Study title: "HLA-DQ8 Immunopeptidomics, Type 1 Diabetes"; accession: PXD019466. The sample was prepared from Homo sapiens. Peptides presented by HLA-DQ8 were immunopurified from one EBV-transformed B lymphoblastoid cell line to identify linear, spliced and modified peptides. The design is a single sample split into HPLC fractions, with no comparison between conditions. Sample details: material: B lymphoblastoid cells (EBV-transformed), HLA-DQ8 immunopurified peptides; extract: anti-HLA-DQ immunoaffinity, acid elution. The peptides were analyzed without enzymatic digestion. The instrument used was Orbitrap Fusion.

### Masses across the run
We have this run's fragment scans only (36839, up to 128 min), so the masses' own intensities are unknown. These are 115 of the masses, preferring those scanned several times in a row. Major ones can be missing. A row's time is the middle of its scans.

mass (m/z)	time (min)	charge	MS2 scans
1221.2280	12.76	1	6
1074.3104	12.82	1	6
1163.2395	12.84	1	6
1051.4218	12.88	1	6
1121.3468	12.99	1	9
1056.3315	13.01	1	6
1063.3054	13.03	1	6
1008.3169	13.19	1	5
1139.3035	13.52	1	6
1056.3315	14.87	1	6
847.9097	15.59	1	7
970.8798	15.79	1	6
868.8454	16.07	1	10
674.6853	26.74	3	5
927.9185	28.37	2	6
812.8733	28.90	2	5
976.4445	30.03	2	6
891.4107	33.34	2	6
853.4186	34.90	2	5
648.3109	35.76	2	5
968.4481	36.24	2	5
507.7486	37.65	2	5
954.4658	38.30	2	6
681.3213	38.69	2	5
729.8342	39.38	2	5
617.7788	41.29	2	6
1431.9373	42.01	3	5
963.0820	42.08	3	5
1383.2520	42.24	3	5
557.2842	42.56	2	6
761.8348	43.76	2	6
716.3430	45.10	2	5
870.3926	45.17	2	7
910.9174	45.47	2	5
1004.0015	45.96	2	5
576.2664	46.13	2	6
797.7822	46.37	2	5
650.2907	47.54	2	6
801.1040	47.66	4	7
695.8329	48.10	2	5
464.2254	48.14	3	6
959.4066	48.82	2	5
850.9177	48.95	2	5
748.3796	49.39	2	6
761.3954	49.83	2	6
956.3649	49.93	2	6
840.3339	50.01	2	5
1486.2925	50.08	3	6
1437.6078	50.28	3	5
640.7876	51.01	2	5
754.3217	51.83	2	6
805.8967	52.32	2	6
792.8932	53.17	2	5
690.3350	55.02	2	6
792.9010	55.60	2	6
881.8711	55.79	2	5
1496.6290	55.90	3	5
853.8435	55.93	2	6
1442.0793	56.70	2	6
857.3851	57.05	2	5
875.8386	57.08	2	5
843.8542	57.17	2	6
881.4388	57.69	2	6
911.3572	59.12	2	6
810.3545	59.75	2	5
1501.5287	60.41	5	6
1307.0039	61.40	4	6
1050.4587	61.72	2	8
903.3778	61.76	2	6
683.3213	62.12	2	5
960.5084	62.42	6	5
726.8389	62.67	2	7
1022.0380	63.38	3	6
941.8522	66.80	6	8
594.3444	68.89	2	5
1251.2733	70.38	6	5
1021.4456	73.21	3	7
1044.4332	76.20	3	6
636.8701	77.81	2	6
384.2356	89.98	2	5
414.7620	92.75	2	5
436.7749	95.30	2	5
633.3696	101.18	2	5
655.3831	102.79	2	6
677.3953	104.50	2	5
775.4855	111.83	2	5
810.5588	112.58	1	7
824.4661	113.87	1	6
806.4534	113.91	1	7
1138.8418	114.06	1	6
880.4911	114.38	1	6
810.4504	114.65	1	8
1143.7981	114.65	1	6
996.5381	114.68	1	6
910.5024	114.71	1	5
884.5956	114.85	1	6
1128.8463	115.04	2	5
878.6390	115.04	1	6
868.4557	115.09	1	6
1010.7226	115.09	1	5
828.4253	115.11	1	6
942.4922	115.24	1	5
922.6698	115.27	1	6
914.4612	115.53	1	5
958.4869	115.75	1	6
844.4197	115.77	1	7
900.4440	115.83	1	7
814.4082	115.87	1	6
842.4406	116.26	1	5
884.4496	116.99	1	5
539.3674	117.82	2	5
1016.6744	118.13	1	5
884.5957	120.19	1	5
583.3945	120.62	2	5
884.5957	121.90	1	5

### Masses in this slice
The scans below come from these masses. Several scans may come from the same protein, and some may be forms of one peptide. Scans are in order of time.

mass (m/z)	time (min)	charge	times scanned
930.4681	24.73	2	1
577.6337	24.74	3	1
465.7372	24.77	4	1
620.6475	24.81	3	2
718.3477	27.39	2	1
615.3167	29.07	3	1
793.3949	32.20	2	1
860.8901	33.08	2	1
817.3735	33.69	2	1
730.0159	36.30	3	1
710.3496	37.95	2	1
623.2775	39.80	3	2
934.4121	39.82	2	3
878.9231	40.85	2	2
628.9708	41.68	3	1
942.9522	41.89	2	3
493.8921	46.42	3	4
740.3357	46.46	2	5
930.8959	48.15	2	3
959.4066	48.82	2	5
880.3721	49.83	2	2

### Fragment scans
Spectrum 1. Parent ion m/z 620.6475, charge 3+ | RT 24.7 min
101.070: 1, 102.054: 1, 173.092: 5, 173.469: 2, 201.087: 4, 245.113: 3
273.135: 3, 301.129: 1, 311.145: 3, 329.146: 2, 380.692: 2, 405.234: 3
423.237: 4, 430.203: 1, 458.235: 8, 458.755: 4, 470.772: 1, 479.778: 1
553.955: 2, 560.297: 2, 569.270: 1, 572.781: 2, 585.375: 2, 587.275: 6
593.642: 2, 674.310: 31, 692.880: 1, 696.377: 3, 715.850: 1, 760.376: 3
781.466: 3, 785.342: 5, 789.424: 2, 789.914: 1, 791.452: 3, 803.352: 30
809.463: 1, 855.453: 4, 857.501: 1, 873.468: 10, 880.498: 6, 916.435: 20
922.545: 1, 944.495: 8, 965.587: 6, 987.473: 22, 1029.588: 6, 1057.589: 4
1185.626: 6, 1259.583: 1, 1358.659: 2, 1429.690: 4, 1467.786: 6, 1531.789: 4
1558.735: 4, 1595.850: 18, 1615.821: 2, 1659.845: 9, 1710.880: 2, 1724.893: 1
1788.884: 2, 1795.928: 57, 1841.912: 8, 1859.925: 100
Interpretation: AEQM(+15.99)RKIALESEGRPE
Estimated confidence: 99%
Alternative assignments: none
From: Sequestosome-1 (SQSTM1, Q13501)
Peak identities: immonium Q at 101.07; immonium E at 102.05; a2 at 173.09; b2 at 201.09; y2 at 245.11; b3 at 329.15; b6++ at 380.69; SEGR internal at 430.20; y4 at 458.24; y14+++ at 553.96; QM(+15.99)RK internal at 560.30; y5-H2O at 569.27; y5 at 587.28; y6 at 674.31; y12++ at 692.88; b6-CH4SO at 696.38; b6 at 760.38; y7-H2O at 785.34; y7 at 803.35; b7-CH4SO at 809.46; b7-H2O at 855.45; b7 at 873.47; b8-CH4SO at 880.50; y8 at 916.44; b8 at 944.50; y9 at 987.47; a9 at 1029.59; b9 at 1057.59; y13-CH4SO at 1467.79; y13 at 1531.79; y14-CH4SO at 1595.85; b14 at 1615.82; y14 at 1659.85; y15-CH4SO at 1724.89; y15 at 1788.88; prec at 1859.93
Looks chimeric with: NWEAVDGSQTETEKKH [z=3] - b2 at 301.13; y11 at 1259.58; y12 at 1358.66; y13 at 1429.69; y14 at 1558.74

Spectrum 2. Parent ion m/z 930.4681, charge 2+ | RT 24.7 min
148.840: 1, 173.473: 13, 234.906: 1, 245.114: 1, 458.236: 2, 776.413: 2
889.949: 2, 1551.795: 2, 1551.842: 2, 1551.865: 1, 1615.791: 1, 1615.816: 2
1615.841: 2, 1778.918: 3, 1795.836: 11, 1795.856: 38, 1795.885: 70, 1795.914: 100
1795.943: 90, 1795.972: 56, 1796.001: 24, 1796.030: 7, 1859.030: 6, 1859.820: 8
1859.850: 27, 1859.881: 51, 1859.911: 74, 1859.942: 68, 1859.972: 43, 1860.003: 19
The same neutral mass as scan 1, in a different charge state and at about the same time. Recurring here: scan 1's b14, y2 and y4.
Interpretation: AEQM(+15.99)RKIALESEGRPE
Estimated confidence: 60%
Alternative assignments: something unlisted (40%)
From: Sequestosome-1 (SQSTM1, Q13501), if the peptide is right
Peak identities: y2 at 245.11; y4 at 458.24; b14 at 1615.82

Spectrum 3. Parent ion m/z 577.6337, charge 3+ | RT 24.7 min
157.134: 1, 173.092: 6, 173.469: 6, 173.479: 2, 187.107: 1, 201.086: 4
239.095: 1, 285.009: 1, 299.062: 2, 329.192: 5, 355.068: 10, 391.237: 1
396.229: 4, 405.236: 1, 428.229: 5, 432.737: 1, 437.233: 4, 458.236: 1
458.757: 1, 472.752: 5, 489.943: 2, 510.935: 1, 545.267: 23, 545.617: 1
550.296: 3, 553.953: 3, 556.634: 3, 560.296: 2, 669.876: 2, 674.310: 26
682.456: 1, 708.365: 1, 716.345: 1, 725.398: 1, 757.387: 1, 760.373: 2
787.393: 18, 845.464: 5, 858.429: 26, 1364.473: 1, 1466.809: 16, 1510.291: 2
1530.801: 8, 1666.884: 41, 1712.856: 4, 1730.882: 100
Compared with scan 1, the neutral mass is about 129.04 Da lighter. Recurring here: scan 1's b2 and b6. Shifted by that mass: scan 1's y4 to 329.19 (y3 here), y5 to 458.24 (y4 here), y6 to 545.27 (y5 here), y7 to 674.31 (y6 here), y8 to 787.39 (y7 here).
Interpretation: AEQM(+15.99)RKIALESEGRP
Estimated confidence: 99%
Alternative assignments: none
From: Sequestosome-1 (SQSTM1, Q13501)
Peak identities: a2 at 173.09; b2 at 201.09; y3 at 329.19; b7-H2O++ at 428.23; b7++ at 437.23; y4 at 458.24; b8++ at 472.75; y5 at 545.27; y14+++ at 553.95; QM(+15.99)RK internal at 560.30; y6 at 674.31; y13-NH3++ at 757.39; b6 at 760.37; y7 at 787.39; y8 at 858.43; y13-CH4SO at 1466.81; y13 at 1530.80; prec at 1730.88

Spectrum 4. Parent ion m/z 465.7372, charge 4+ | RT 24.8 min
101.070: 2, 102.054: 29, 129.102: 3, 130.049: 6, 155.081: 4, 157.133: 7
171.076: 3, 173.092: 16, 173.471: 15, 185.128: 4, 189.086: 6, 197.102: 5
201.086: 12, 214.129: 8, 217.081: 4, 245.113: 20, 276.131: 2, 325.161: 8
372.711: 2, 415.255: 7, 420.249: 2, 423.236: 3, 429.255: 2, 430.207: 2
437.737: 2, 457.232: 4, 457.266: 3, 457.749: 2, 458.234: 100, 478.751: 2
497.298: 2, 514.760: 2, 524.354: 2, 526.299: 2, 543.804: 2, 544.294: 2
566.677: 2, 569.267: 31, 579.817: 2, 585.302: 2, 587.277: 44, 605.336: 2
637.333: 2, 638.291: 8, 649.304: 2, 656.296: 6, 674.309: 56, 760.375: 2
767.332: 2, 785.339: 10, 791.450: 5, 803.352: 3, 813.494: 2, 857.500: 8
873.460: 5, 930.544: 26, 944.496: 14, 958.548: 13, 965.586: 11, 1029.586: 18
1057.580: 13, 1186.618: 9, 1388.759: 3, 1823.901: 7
Same neutral mass as scan 1, in a different charge state and at about the same time. Recurring here: that scan's b7, b8, b9, y2, y4, y5, y6 and y7.
Interpretation: AEQM(+15.99)RKIALESEGRPE
Estimated confidence: 99%
Alternative assignments: none
From: Sequestosome-1 (SQSTM1, Q13501)
Peak identities: immonium Q at 101.07; immonium E at 102.05; y1-H2O at 130.05; IA-CO internal at 157.13; a2 at 173.09; IA internal at 185.13; ES-CO internal at 189.09; b2 at 201.09; GR internal at 214.13; ES internal at 217.08; y2 at 245.11; SEGR internal at 430.21; y4 at 458.23; y5-H2O at 569.27; b10-NH3++ at 585.30; y5 at 587.28; b11++ at 637.33; y6-H2O at 656.30; y6 at 674.31; b6 at 760.38; y7-H2O at 785.34; y7 at 803.35; b7 at 873.46; b8 at 944.50; a9 at 1029.59; b9 at 1057.58; b10 at 1186.62

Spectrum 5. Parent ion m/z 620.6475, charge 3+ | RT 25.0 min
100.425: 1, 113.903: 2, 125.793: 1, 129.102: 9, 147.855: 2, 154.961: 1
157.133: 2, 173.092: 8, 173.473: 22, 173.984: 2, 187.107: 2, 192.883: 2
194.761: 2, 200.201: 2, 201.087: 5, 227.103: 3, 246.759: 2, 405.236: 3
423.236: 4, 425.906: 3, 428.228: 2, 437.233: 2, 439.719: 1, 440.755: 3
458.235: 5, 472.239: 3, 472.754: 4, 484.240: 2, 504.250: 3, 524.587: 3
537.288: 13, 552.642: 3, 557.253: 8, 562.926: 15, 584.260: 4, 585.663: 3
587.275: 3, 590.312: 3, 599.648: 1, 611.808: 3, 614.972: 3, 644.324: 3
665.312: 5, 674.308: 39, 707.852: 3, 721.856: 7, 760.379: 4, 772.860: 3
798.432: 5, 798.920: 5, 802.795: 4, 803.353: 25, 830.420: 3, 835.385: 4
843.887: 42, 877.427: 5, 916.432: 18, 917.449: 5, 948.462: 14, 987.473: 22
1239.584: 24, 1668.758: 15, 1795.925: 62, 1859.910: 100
Same precursor as scan 1 and at about the same time. Shared peaks include that scan's b2, b6, y4, y5, y6, y7, y8 and y9.
Interpretation: AEQM(+15.99)RKIALESEGRPE
Estimated confidence: 99%
Alternative assignments: none
From: Sequestosome-1 (SQSTM1, Q13501)
Peak identities: a2 at 173.09; b2 at 201.09; y2-H2O at 227.10; b7-H2O++ at 428.23; b7++ at 437.23; y4 at 458.24; b8++ at 472.75; y5 at 587.28; prec-NH3+++ at 614.97; y6 at 674.31; b13-NH3++ at 721.86; b6 at 760.38; y14-CH4SO++ at 798.43; y7 at 803.35; y14++ at 830.42; y8 at 916.43; y9 at 987.47

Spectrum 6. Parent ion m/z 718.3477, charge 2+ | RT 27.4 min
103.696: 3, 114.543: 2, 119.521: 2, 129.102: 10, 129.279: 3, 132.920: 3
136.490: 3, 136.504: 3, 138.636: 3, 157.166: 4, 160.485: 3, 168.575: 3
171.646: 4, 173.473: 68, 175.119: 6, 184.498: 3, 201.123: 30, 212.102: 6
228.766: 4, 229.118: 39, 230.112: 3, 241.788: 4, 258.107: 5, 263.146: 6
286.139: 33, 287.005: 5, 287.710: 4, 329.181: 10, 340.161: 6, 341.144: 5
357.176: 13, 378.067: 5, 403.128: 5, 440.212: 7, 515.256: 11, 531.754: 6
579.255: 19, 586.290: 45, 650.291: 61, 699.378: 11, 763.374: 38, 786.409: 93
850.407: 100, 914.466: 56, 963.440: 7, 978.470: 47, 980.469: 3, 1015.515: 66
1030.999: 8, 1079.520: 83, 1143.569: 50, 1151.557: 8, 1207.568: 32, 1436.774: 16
Interpretation: VEGATQSLAEQM(+15.99)R
Estimated confidence: 99%
Alternative assignments: none
From: Sequestosome-1 (SQSTM1, Q13501)
Peak identities: y1 at 175.12; a2 at 201.12; TQ-H2O internal at 212.10; b2 at 229.12; TQ internal at 230.11; EQ internal at 258.11; b3 at 286.14; a4 at 329.18; b4 at 357.18; b5-H2O at 440.21; y4-CH4SO at 515.26; y4 at 579.26; y5-CH4SO at 586.29; y5 at 650.29; y6-CH4SO at 699.38; y6 at 763.37; y7-CH4SO at 786.41; y7 at 850.41; y8-CH4SO at 914.47; y8 at 978.47; y9-CH4SO at 1015.52; y9 at 1079.52; y11-CH4SO at 1143.57; y11 at 1207.57

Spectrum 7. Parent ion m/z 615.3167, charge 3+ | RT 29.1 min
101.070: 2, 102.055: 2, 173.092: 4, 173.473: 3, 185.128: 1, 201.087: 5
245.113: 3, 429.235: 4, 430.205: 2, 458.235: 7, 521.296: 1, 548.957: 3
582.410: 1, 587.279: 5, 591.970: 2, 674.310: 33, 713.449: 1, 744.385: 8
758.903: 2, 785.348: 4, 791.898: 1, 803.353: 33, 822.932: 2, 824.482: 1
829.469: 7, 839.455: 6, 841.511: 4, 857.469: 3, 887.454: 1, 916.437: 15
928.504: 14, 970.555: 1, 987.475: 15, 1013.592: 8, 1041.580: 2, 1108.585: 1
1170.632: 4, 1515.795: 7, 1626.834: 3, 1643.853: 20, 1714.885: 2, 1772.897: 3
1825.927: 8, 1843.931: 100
Compared with scan 4, this peptide measures about 15.99 Da lighter. Shared peaks include that scan's b2, y2, y4, y5, y6 and y7. Moved by the same mass: that scan's b6 to 744.39, b7 to 857.47, b8 to 928.50, b9 to 1041.58, b10 to 1170.63.
Interpretation: AEQMRKIALESEGRPE
Estimated confidence: 99%
Alternative assignments: none
From: Sequestosome-1 (SQSTM1, Q13501)
Peak identities: immonium Q at 101.07; immonium E at 102.06; a2 at 173.09; IA internal at 185.13; b2 at 201.09; y2 at 245.11; b7++ at 429.24; SEGR internal at 430.21; y4 at 458.24; b9++ at 521.30; y5 at 587.28; y6 at 674.31; b6 at 744.39; y7-H2O at 785.35; b14-NH3++ at 791.90; y7 at 803.35; a7 at 829.47; b7-H2O at 839.46; b7 at 857.47; y8 at 916.44; b8 at 928.50; y9 at 987.48; a9 at 1013.59; b9 at 1041.58; b10 at 1170.63; y13 at 1515.80; y14-NH3 at 1626.83; y14 at 1643.85; y15 at 1772.90; prec at 1843.93

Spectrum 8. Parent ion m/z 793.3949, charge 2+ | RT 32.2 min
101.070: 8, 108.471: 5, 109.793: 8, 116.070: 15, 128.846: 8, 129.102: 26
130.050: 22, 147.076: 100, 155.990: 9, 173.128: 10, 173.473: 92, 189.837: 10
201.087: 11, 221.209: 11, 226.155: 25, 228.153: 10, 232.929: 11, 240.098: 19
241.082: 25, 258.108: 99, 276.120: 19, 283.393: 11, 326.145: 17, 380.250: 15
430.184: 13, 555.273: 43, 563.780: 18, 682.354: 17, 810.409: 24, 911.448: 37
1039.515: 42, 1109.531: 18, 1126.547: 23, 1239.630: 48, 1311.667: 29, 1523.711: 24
Interpretation: KPGGNVEGATQSLAEQ
Estimated confidence: 99%
Alternative assignments: none
From: Sequestosome-1 (SQSTM1, Q13501)
Peak identities: immonium Q at 101.07; y1-NH3 at 130.05; y1 at 147.08; AE internal at 201.09; b2 at 226.16; y2-H2O at 258.11; y2 at 276.12; PGGN internal at 326.15; b12++ at 563.78; b7 at 682.35; b9 at 810.41; b11 at 1039.52; b12-NH3 at 1109.53; b12 at 1126.55; b13 at 1239.63

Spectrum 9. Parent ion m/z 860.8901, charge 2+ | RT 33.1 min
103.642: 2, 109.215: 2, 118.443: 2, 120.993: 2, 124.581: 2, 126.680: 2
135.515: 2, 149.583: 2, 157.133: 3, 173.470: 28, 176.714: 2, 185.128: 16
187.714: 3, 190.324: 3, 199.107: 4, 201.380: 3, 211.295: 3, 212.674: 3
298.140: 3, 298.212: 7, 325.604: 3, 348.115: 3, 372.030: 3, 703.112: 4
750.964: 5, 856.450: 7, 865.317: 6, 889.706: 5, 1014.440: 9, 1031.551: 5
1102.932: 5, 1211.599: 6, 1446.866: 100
Interpretation: IALESEGRPEEQM(+15.99)ES
Estimated confidence: 90%
Alternative assignments: none
From: Sequestosome-1 (SQSTM1, Q13501)
Peak identities: a2 at 157.13; b2 at 185.13; b3 at 298.21; b8 at 856.45; y7 at 865.32; y9-CH4SO at 1014.44; b11 at 1211.60

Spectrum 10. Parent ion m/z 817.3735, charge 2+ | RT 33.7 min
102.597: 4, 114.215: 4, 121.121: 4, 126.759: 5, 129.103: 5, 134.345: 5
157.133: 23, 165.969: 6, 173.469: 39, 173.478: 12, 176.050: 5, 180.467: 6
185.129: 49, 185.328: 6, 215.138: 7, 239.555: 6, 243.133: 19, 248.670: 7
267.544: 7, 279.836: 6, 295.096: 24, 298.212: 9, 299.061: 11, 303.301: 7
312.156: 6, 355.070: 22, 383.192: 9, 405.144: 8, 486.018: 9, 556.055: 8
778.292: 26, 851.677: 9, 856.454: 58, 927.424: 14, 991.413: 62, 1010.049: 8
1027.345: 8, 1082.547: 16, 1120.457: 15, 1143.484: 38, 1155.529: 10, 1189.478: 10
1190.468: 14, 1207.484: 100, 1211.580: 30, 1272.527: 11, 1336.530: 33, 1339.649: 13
Compared with scan 9, this peptide measures about 87.03 Da lighter. Recurring here: that scan's b2, b3, b8 and b11. Moved by the same mass: scan 9's y7 to 778.29 (y6 here).
Interpretation: IALESEGRPEEQM(+15.99)E
Estimated confidence: 99%
Alternative assignments: none
From: Sequestosome-1 (SQSTM1, Q13501)
Peak identities: a2 at 157.13; b2 at 185.13; LE-CO internal at 215.14; LE internal at 243.13; y2 at 295.10; b3 at 298.21; y3-H2O at 405.14; y6 at 778.29; b8 at 856.45; y8 at 991.41; b10 at 1082.55; y9 at 1120.46; y10-CH4SO at 1143.48; y10-H2O at 1189.48; y10-NH3 at 1190.47; y10 at 1207.48; b11 at 1211.58; y11-CH4SO at 1272.53; y11 at 1336.53; b12 at 1339.65

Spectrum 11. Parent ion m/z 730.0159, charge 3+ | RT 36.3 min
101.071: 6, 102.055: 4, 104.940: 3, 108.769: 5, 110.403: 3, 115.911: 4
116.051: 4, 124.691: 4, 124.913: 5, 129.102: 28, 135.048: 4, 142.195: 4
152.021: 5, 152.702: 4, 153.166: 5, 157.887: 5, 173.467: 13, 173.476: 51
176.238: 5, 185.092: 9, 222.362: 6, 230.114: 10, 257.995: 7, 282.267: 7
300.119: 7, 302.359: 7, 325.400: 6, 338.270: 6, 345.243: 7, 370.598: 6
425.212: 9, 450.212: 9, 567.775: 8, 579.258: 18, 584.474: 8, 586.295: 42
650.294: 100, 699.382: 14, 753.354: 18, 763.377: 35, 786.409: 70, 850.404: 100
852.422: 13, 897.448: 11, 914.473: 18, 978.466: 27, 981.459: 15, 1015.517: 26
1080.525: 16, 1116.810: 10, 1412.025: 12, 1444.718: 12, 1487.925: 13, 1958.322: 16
Against scan 6, this peptide measures about 752.35 Da heavier. Recurring here: scan 6's y4, y5, y6, y7 and y8. Moved by the same mass: that scan's b2 to 981.46 (b10 here).
Interpretation: DPSKPGGNVEGATQSLAEQM(+15.99)R
Estimated confidence: 99%
Alternative assignments: none
From: Sequestosome-1 (SQSTM1, Q13501)
Peak identities: immonium Q at 101.07; immonium E at 102.06; a2 at 185.09; TQ internal at 230.11; b3 at 300.12; PGGNV internal at 425.21; y3 at 450.21; y4 at 579.26; y5-CH4SO at 586.30; y5 at 650.29; y6-CH4SO at 699.38; b8 at 753.35; y6 at 763.38; y7-CH4SO at 786.41; y7 at 850.40; b9 at 852.42; y8-CH4SO at 914.47; y8 at 978.47; b10 at 981.46; y9-CH4SO at 1015.52

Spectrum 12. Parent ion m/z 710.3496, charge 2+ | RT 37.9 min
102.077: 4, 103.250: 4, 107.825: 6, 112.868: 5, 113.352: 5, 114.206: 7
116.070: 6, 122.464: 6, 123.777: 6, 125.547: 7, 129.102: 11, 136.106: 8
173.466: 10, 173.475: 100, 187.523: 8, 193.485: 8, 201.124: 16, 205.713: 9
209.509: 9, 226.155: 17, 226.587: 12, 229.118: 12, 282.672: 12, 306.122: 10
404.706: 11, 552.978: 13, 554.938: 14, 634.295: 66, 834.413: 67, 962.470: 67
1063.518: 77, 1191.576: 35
Relative to scan 6, the neutral mass is about 16.00 Da lighter. Recurring here: that scan's b2. Moved by the same mass: scan 6's y5 to 634.30, y7 to 834.41, y8 to 962.47, y9 to 1063.52, y11 to 1191.58.
Interpretation: VEGATQSLAEQMR
Estimated confidence: 90%
Alternative assignments: none
From: Sequestosome-1 (SQSTM1, Q13501)
Peak identities: a2 at 201.12; b2 at 229.12; y5 at 634.30; y7 at 834.41; y8 at 962.47; y9 at 1063.52; y11 at 1191.58

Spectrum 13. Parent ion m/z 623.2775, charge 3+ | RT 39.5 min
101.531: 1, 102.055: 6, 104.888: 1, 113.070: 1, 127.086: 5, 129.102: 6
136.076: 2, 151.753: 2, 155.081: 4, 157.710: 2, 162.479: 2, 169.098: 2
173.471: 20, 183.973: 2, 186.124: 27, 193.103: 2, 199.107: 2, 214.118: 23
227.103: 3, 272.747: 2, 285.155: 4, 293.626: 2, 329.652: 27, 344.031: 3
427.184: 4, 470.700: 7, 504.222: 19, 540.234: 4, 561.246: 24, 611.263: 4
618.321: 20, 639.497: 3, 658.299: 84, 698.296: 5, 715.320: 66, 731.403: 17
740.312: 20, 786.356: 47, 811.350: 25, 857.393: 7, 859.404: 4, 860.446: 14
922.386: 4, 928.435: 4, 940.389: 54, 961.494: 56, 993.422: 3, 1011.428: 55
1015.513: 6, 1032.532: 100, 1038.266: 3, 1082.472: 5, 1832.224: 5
Interpretation: SPEPEAEAEAAAGPGPCER
Estimated confidence: 98%
Alternative assignments: none
From: Sequestosome-1 (SQSTM1, Q13501)
Peak identities: immonium E at 102.06; GP-CO internal at 127.09; GP internal at 155.08; PE-CO internal at 199.11; AAA internal at 214.12; PE internal at 227.10; y6++ at 329.65; EPEA internal at 427.18; y4 at 504.22; b5 at 540.23; y5 at 561.25; b6 at 611.26; y6 at 658.30; y7-NH3 at 698.30; y7 at 715.32; b7 at 740.31; y8 at 786.36; b8 at 811.35; y9 at 857.39; b9-H2O at 922.39; y10 at 928.44; b9 at 940.39; b10-H2O at 993.42; b10 at 1011.43; b11 at 1082.47

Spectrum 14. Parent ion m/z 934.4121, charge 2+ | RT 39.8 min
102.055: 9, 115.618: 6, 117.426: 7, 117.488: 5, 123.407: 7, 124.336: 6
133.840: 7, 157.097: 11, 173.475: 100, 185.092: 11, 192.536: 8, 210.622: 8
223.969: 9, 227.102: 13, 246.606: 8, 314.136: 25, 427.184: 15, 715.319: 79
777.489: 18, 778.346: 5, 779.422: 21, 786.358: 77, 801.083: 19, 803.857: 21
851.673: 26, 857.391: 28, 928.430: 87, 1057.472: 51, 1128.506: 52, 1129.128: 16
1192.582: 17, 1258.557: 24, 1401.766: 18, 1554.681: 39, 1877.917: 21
The same neutral mass as scan 13, in a different charge state and at about the same time. Shared peaks include scan 13's y7, y8, y9 and y10.
Interpretation: SPEPEAEAEAAAGPGPCER
Estimated confidence: 90%
Alternative assignments: none
From: Sequestosome-1 (SQSTM1, Q13501)
Peak identities: immonium E at 102.06; a2 at 157.10; b2 at 185.09; PE internal at 227.10; b3 at 314.14; EPEA internal at 427.18; y7 at 715.32; y8 at 786.36; y9 at 857.39; y10 at 928.43; y11 at 1057.47; y12 at 1128.51; y16 at 1554.68

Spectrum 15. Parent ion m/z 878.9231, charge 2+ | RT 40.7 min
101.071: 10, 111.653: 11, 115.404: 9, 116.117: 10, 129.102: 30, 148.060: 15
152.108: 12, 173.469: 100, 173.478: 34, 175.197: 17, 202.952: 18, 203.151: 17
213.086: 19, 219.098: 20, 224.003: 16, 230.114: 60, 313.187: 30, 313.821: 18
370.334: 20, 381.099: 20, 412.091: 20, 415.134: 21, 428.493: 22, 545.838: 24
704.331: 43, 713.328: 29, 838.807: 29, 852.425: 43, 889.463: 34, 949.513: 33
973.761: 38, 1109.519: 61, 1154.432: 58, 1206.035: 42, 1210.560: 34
Compared with scan 11, this peptide measures about 431.19 Da lighter. The peaks in common include scan 11's b9. Shifted by that mass: scan 11's y4 to 148.06 (y1 here), y5 to 219.10 (y2 here).
Interpretation: DPSKPGGNVEGATQSLAE
Estimated confidence: 90%
Alternative assignments: none
From: Sequestosome-1 (SQSTM1, Q13501)
Peak identities: immonium Q at 101.07; y1 at 148.06; b2 at 213.09; y2 at 219.10; GAT internal at 230.11; PSK internal at 313.19; b15-H2O++ at 704.33; b15++ at 713.33; b9 at 852.43; b12 at 1109.52; b13 at 1210.56

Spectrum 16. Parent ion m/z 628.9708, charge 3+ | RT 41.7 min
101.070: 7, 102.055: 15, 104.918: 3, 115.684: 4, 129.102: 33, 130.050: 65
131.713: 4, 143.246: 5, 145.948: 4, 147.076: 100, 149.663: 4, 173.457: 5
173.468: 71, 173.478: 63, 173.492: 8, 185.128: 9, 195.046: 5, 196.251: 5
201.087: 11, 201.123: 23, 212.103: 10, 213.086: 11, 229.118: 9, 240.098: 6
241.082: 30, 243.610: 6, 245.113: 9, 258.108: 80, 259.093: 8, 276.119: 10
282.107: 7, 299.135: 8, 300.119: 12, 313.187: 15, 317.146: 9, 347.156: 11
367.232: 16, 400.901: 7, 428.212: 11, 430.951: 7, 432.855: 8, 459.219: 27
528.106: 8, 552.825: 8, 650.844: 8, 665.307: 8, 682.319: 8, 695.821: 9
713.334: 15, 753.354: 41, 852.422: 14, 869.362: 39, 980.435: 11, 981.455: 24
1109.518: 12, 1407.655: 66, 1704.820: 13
Compared with scan 15, this peptide measures about 128.06 Da heavier. The peaks in common include scan 15's b2, b9, b12 and b15++. Shifted by that mass: that scan's y1 to 276.12 (y2 here), y2 to 347.16 (y3 here).
Interpretation: DPSKPGGNVEGATQSLAEQ
Estimated confidence: 99%
Alternative assignments: none
From: Sequestosome-1 (SQSTM1, Q13501)
Peak identities: immonium Q at 101.07; immonium E at 102.06; y1-NH3 at 130.05; y1 at 147.08; LA internal at 185.13; AE internal at 201.09; SL internal at 201.12; PGG internal at 212.10; b2 at 213.09; VE internal at 229.12; y2-H2O at 258.11; y2-NH3 at 259.09; y2 at 276.12; b3-H2O at 282.11; TQS-H2O internal at 299.14; b3 at 300.12; PSK internal at 313.19; TQS internal at 317.15; y3 at 347.16; b4 at 428.21; b15++ at 713.33; b8 at 753.35; b9 at 852.42; b10 at 981.46; b12 at 1109.52; b15-H2O at 1407.66

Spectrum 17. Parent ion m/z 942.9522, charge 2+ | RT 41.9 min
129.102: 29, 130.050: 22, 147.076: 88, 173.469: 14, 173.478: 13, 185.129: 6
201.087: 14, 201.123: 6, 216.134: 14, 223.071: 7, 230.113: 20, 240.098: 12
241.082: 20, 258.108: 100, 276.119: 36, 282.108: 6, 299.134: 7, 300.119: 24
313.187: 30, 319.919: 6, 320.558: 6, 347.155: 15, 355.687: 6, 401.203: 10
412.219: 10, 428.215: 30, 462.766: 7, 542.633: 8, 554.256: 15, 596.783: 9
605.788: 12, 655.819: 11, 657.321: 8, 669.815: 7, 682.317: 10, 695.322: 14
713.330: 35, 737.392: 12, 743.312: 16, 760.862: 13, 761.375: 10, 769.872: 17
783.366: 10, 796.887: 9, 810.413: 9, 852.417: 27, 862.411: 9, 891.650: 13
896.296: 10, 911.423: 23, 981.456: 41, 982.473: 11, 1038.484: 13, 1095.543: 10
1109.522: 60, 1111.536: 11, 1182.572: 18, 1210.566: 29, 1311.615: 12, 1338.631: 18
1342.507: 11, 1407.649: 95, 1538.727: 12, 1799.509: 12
The same neutral mass as scan 16, at another charge and at about the same time. Shared peaks include scan 16's b4, b9, b10, b12, b15++, y1, y2 and y3.
Interpretation: DPSKPGGNVEGATQSLAEQ
Estimated confidence: 99%
Alternative assignments: none
From: Sequestosome-1 (SQSTM1, Q13501)
Peak identities: y1-NH3 at 130.05; y1 at 147.08; LA internal at 185.13; AE internal at 201.09; SL internal at 201.12; SK internal at 216.13; TQ internal at 230.11; y2-H2O at 258.11; y2 at 276.12; b3-H2O at 282.11; b3 at 300.12; PSK internal at 313.19; y3 at 347.16; SLAE internal at 401.20; b4 at 428.22; PGGNVE internal at 554.26; b13-H2O++ at 596.78; b13++ at 605.79; y6-H2O at 657.32; b14++ at 669.82; b15++ at 713.33; b16-H2O++ at 760.86; b16++ at 769.87; b17-NH3++ at 796.89; b9 at 852.42; b10 at 981.46; b11 at 1038.48; b12 at 1109.52; a13 at 1182.57; b13 at 1210.57; b14 at 1338.63; b15-H2O at 1407.65; b16 at 1538.73

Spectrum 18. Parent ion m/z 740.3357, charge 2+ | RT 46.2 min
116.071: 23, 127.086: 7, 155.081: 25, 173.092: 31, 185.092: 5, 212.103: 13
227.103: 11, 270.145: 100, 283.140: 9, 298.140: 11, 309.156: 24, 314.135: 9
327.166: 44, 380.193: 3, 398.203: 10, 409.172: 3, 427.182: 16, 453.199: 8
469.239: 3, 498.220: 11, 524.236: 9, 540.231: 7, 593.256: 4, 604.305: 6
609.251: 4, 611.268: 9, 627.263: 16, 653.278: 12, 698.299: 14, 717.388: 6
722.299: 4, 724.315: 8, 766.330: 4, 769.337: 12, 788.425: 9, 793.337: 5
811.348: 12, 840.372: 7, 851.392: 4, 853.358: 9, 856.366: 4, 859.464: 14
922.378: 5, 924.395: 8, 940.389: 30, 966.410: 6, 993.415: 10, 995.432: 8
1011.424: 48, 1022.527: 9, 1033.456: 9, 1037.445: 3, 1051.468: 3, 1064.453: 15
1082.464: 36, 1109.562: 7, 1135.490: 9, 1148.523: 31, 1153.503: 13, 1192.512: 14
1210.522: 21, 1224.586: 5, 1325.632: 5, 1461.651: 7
Relative to scan 14, this peptide measures about 388.15 Da lighter. Recurring here: scan 14's b2 and b3. Shifted by that mass: that scan's y7 to 327.17 (y4 here), y8 to 398.20 (y5 here), y9 to 469.24 (y6 here).
Interpretation: SPEPEAEAEAAAGPGP
Estimated confidence: 99%
Alternative assignments: none
From: Sequestosome-1 (SQSTM1, Q13501)
Peak identities: y1 at 116.07; y2-H2O at 155.08; y2 at 173.09; b2 at 185.09; GPG internal at 212.10; PE internal at 227.10; y3 at 270.15; AGPG internal at 283.14; PEA internal at 298.14; y4-H2O at 309.16; b3 at 314.14; y4 at 327.17; y5 at 398.20; EPEA internal at 427.18; PEPE internal at 453.20; y6 at 469.24; PEAEA internal at 498.22; PEPEA internal at 524.24; b5 at 540.23; b6-H2O at 593.26; b6 at 611.27; PEAEAE internal at 627.26; PEPEAE internal at 653.28; b7-H2O at 722.30; b8-H2O at 793.34; b8 at 811.35; y10-H2O at 851.39; b9-H2O at 922.38; b9 at 940.39; b10-H2O at 993.42; b10 at 1011.42; y12-H2O at 1051.47; b11-H2O at 1064.45; b11 at 1082.46; b12-H2O at 1135.49; y13-H2O at 1148.52; b12 at 1153.50; b13-H2O at 1192.51; b13 at 1210.52

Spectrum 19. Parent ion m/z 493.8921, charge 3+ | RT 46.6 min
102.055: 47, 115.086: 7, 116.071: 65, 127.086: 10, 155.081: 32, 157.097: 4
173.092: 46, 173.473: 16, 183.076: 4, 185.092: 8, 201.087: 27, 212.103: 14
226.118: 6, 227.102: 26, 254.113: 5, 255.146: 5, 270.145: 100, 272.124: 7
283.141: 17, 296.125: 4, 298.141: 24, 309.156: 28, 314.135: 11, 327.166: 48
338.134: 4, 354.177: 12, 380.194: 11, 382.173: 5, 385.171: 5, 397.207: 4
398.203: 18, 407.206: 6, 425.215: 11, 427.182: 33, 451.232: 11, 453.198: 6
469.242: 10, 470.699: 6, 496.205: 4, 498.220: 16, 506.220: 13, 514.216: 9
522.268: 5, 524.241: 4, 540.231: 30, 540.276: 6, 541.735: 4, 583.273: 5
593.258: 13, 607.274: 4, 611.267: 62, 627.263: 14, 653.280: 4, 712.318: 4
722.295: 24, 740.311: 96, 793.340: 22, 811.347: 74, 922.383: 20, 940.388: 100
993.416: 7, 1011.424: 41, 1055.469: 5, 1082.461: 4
The same neutral mass as scan 18, at another charge and at about the same time. Shared peaks include that scan's b10, b11, y1, y2, y3, y4, y5 and y6.
Interpretation: SPEPEAEAEAAAGPGP
Estimated confidence: 99%
Alternative assignments: none
From: Sequestosome-1 (SQSTM1, Q13501)
Peak identities: immonium E at 102.06; y1 at 116.07; y2-H2O at 155.08; a2 at 157.10; y2 at 173.09; EA-H2O internal at 183.08; b2 at 185.09; EA internal at 201.09; GPG internal at 212.10; AGP internal at 226.12; PE internal at 227.10; AEA-H2O internal at 254.11; y3 at 270.15; AEA internal at 272.12; AGPG internal at 283.14; b3-H2O at 296.13; PEA internal at 298.14; y4-H2O at 309.16; b3 at 314.14; y4 at 327.17; y5 at 398.20; EPEA internal at 427.18; PEPE internal at 453.20; y6 at 469.24; PEAEA internal at 498.22; b5 at 540.23; y7 at 540.28; a6 at 583.27; b6-H2O at 593.26; b6 at 611.27; PEAEAE internal at 627.26; PEPEAE internal at 653.28; a7 at 712.32; b7-H2O at 722.30; b7 at 740.31; b8-H2O at 793.34; b8 at 811.35; b9-H2O at 922.38; b9 at 940.39; b10-H2O at 993.42; b10 at 1011.42; b11 at 1082.46

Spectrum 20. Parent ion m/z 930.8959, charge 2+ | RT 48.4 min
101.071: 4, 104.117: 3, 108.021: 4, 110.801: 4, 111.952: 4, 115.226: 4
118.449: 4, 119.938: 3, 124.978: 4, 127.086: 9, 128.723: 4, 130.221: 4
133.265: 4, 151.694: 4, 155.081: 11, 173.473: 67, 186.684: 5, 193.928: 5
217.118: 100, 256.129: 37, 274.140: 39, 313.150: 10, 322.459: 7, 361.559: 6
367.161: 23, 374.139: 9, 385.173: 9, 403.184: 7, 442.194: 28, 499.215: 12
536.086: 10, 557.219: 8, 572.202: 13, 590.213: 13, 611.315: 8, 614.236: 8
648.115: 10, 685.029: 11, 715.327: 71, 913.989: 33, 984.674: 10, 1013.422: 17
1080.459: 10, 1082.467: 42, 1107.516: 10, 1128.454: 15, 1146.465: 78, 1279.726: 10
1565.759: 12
Interpretation: M(+15.99)PESEGPSSLDPSQEGPT
Estimated confidence: 90%
Alternative assignments: none
From: Sequestosome-1 (SQSTM1, Q13501)
Peak identities: immonium Q at 101.07; GP-CO internal at 127.09; GP internal at 155.08; y2 at 217.12; y3-H2O at 256.13; y3 at 274.14; PSQ internal at 313.15; b3 at 374.14; y4-H2O at 385.17; y4 at 403.18; PSQE internal at 442.19; PSQEG internal at 499.22; b5-H2O at 572.20; b5 at 590.21; y7 at 715.33; b10-H2O at 1013.42; b11-CH4SO at 1082.47; b11-H2O at 1128.45; b11 at 1146.47

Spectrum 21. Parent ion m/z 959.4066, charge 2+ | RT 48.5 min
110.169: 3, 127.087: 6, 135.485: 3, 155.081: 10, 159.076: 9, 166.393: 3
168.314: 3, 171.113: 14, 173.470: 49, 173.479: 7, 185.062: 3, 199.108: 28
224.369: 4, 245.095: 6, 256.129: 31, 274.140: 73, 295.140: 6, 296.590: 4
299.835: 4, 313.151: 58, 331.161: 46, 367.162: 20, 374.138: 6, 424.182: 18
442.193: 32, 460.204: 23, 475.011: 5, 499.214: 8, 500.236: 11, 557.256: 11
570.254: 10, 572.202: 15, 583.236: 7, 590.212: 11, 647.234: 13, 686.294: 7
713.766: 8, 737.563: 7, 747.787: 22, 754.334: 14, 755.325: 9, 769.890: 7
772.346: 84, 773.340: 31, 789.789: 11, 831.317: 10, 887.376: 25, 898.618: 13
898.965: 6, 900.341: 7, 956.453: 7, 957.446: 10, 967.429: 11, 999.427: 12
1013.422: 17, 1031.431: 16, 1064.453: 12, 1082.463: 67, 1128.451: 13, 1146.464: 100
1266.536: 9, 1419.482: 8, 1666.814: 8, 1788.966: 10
Compared with scan 20, this peptide measures about 57.02 Da heavier. Recurring here: scan 20's b3, b5 and b11. Shifted by that mass: scan 20's y2 to 274.14 (y3 here), y3 to 331.16 (y4 here), y4 to 460.20 (y5 here), y7 to 772.35 (y8 here).
Interpretation: M(+15.99)PESEGPSSLDPSQEGPTG
Estimated confidence: 99%
Alternative assignments: none
From: Sequestosome-1 (SQSTM1, Q13501)
Peak identities: GP-CO internal at 127.09; GP internal at 155.08; y2-H2O at 159.08; PT-CO internal at 171.11; PT internal at 199.11; b2 at 245.10; y3-H2O at 256.13; y3 at 274.14; y4-H2O at 313.15; y4 at 331.16; b3 at 374.14; y5-H2O at 442.19; y5 at 460.20; PSQEG internal at 499.21; PSSLD internal at 500.24; y6-H2O at 570.25; b5-H2O at 572.20; b6-CH4SO at 583.24; b5 at 590.21; b6 at 647.23; y8-H2O at 754.33; y8-NH3 at 755.33; y8 at 772.35; b8 at 831.32; y9 at 887.38; b9-H2O at 900.34; b10-CH4SO at 967.43; b10-H2O at 1013.42; b10 at 1031.43; b11-CH4SO at 1082.46; b11-H2O at 1128.45; b11 at 1146.46

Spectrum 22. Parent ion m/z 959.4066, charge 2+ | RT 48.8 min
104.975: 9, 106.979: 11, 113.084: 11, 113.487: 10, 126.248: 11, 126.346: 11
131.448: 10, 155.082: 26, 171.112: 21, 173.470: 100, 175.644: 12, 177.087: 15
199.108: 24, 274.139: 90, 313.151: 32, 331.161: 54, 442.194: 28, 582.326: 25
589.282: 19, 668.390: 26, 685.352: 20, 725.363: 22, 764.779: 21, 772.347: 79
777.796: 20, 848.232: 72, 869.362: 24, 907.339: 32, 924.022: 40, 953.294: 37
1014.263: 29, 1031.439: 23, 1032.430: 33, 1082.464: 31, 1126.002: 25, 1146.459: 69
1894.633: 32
Same precursor as scan 21 and at about the same time. Recurring here: that scan's b10, b11, y3, y4 and y8.
Interpretation: M(+15.99)PESEGPSSLDPSQEGPTG
Estimated confidence: 90%
Alternative assignments: none
From: Sequestosome-1 (SQSTM1, Q13501)
Peak identities: y2 at 177.09; y3 at 274.14; y4-H2O at 313.15; y4 at 331.16; y5-H2O at 442.19; y8 at 772.35; y9-H2O at 869.36; b10 at 1031.44; b11-CH4SO at 1082.46; b11 at 1146.46

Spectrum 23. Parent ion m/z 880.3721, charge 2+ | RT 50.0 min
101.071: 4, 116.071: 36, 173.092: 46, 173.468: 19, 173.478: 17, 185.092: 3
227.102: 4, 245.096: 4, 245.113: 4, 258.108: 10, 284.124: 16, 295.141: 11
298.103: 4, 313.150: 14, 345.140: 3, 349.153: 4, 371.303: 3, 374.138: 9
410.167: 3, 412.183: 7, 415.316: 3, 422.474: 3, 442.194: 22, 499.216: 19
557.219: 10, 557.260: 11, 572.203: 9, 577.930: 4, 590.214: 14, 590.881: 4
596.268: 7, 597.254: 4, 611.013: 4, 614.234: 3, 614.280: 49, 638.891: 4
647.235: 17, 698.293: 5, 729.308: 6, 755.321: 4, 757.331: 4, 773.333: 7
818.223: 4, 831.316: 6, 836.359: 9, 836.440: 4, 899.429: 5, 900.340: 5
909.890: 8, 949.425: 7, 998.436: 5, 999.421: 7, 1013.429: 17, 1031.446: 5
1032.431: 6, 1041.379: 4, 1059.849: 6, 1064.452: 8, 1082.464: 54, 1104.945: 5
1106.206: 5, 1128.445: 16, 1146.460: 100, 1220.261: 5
Against scan 20, this peptide measures about 101.05 Da lighter. Recurring here: that scan's b3, b5 and b11. Shifted by that mass: scan 20's y2 to 116.07 (y1 here), y3 to 173.09 (y2 here), y7 to 614.28 (y6 here).
Interpretation: M(+15.99)PESEGPSSLDPSQEGP
Estimated confidence: 99%
Alternative assignments: none
From: Sequestosome-1 (SQSTM1, Q13501)
Peak identities: immonium Q at 101.07; y1 at 116.07; y2 at 173.09; PS internal at 185.09; PE internal at 227.10; b2 at 245.10; QE internal at 258.11; y3-H2O at 284.12; PSQ-H2O internal at 295.14; PSQ internal at 313.15; SQE internal at 345.14; b3 at 374.14; y4-H2O at 412.18; PSQE internal at 442.19; y5-H2O at 499.22; b5-H2O at 572.20; b5 at 590.21; y6-H2O at 596.27; y6-NH3 at 597.25; y6 at 614.28; b6 at 647.24; y7 at 729.31; b8 at 831.32; b9-H2O at 900.34; y10-H2O at 998.44; y10-NH3 at 999.42; b10-H2O at 1013.43; b10 at 1031.45; b11-CH4SO at 1082.46; b11-H2O at 1128.45; b11 at 1146.46

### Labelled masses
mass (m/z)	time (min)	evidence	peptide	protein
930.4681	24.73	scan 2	AEQM(+15.99)RKIALESEGRPE (uncertain)	SQSTM1, if the peptide is right
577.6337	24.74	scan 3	AEQM(+15.99)RKIALESEGRP	SQSTM1
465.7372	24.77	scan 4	AEQM(+15.99)RKIALESEGRPE	SQSTM1
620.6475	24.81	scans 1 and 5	AEQM(+15.99)RKIALESEGRPE	SQSTM1
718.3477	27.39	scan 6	VEGATQSLAEQM(+15.99)R	SQSTM1
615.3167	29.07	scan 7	AEQMRKIALESEGRPE	SQSTM1
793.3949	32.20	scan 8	KPGGNVEGATQSLAEQ	SQSTM1
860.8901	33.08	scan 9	IALESEGRPEEQM(+15.99)ES	SQSTM1
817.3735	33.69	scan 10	IALESEGRPEEQM(+15.99)E	SQSTM1
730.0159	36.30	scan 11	DPSKPGGNVEGATQSLAEQM(+15.99)R	SQSTM1
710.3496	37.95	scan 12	VEGATQSLAEQMR	SQSTM1
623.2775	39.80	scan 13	SPEPEAEAEAAAGPGPCER	SQSTM1
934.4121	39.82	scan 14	SPEPEAEAEAAAGPGPCER	SQSTM1
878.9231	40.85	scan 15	DPSKPGGNVEGATQSLAE	SQSTM1
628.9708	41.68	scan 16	DPSKPGGNVEGATQSLAEQ	SQSTM1
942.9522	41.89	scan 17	DPSKPGGNVEGATQSLAEQ	SQSTM1
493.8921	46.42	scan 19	SPEPEAEAEAAAGPGP	SQSTM1
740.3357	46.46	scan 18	SPEPEAEAEAAAGPGP	SQSTM1
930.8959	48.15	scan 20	M(+15.99)PESEGPSSLDPSQEGPT	SQSTM1
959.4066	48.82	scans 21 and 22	M(+15.99)PESEGPSSLDPSQEGPTG	SQSTM1
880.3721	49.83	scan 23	M(+15.99)PESEGPSSLDPSQEGP	SQSTM1

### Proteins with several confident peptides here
- Scans 1, 3, 4, 5, 6, 7, 8, 9, 10, 11, 12, 13, 14, 15, 16, 17, 18, 19, 20, 21, 22 and 23: 14 peptides of Sequestosome-1 (SQSTM1, Q13501). These scans cover residues 28-46, 292-328 and 358-376 of its 440 residues. Scan 2 may belong here too.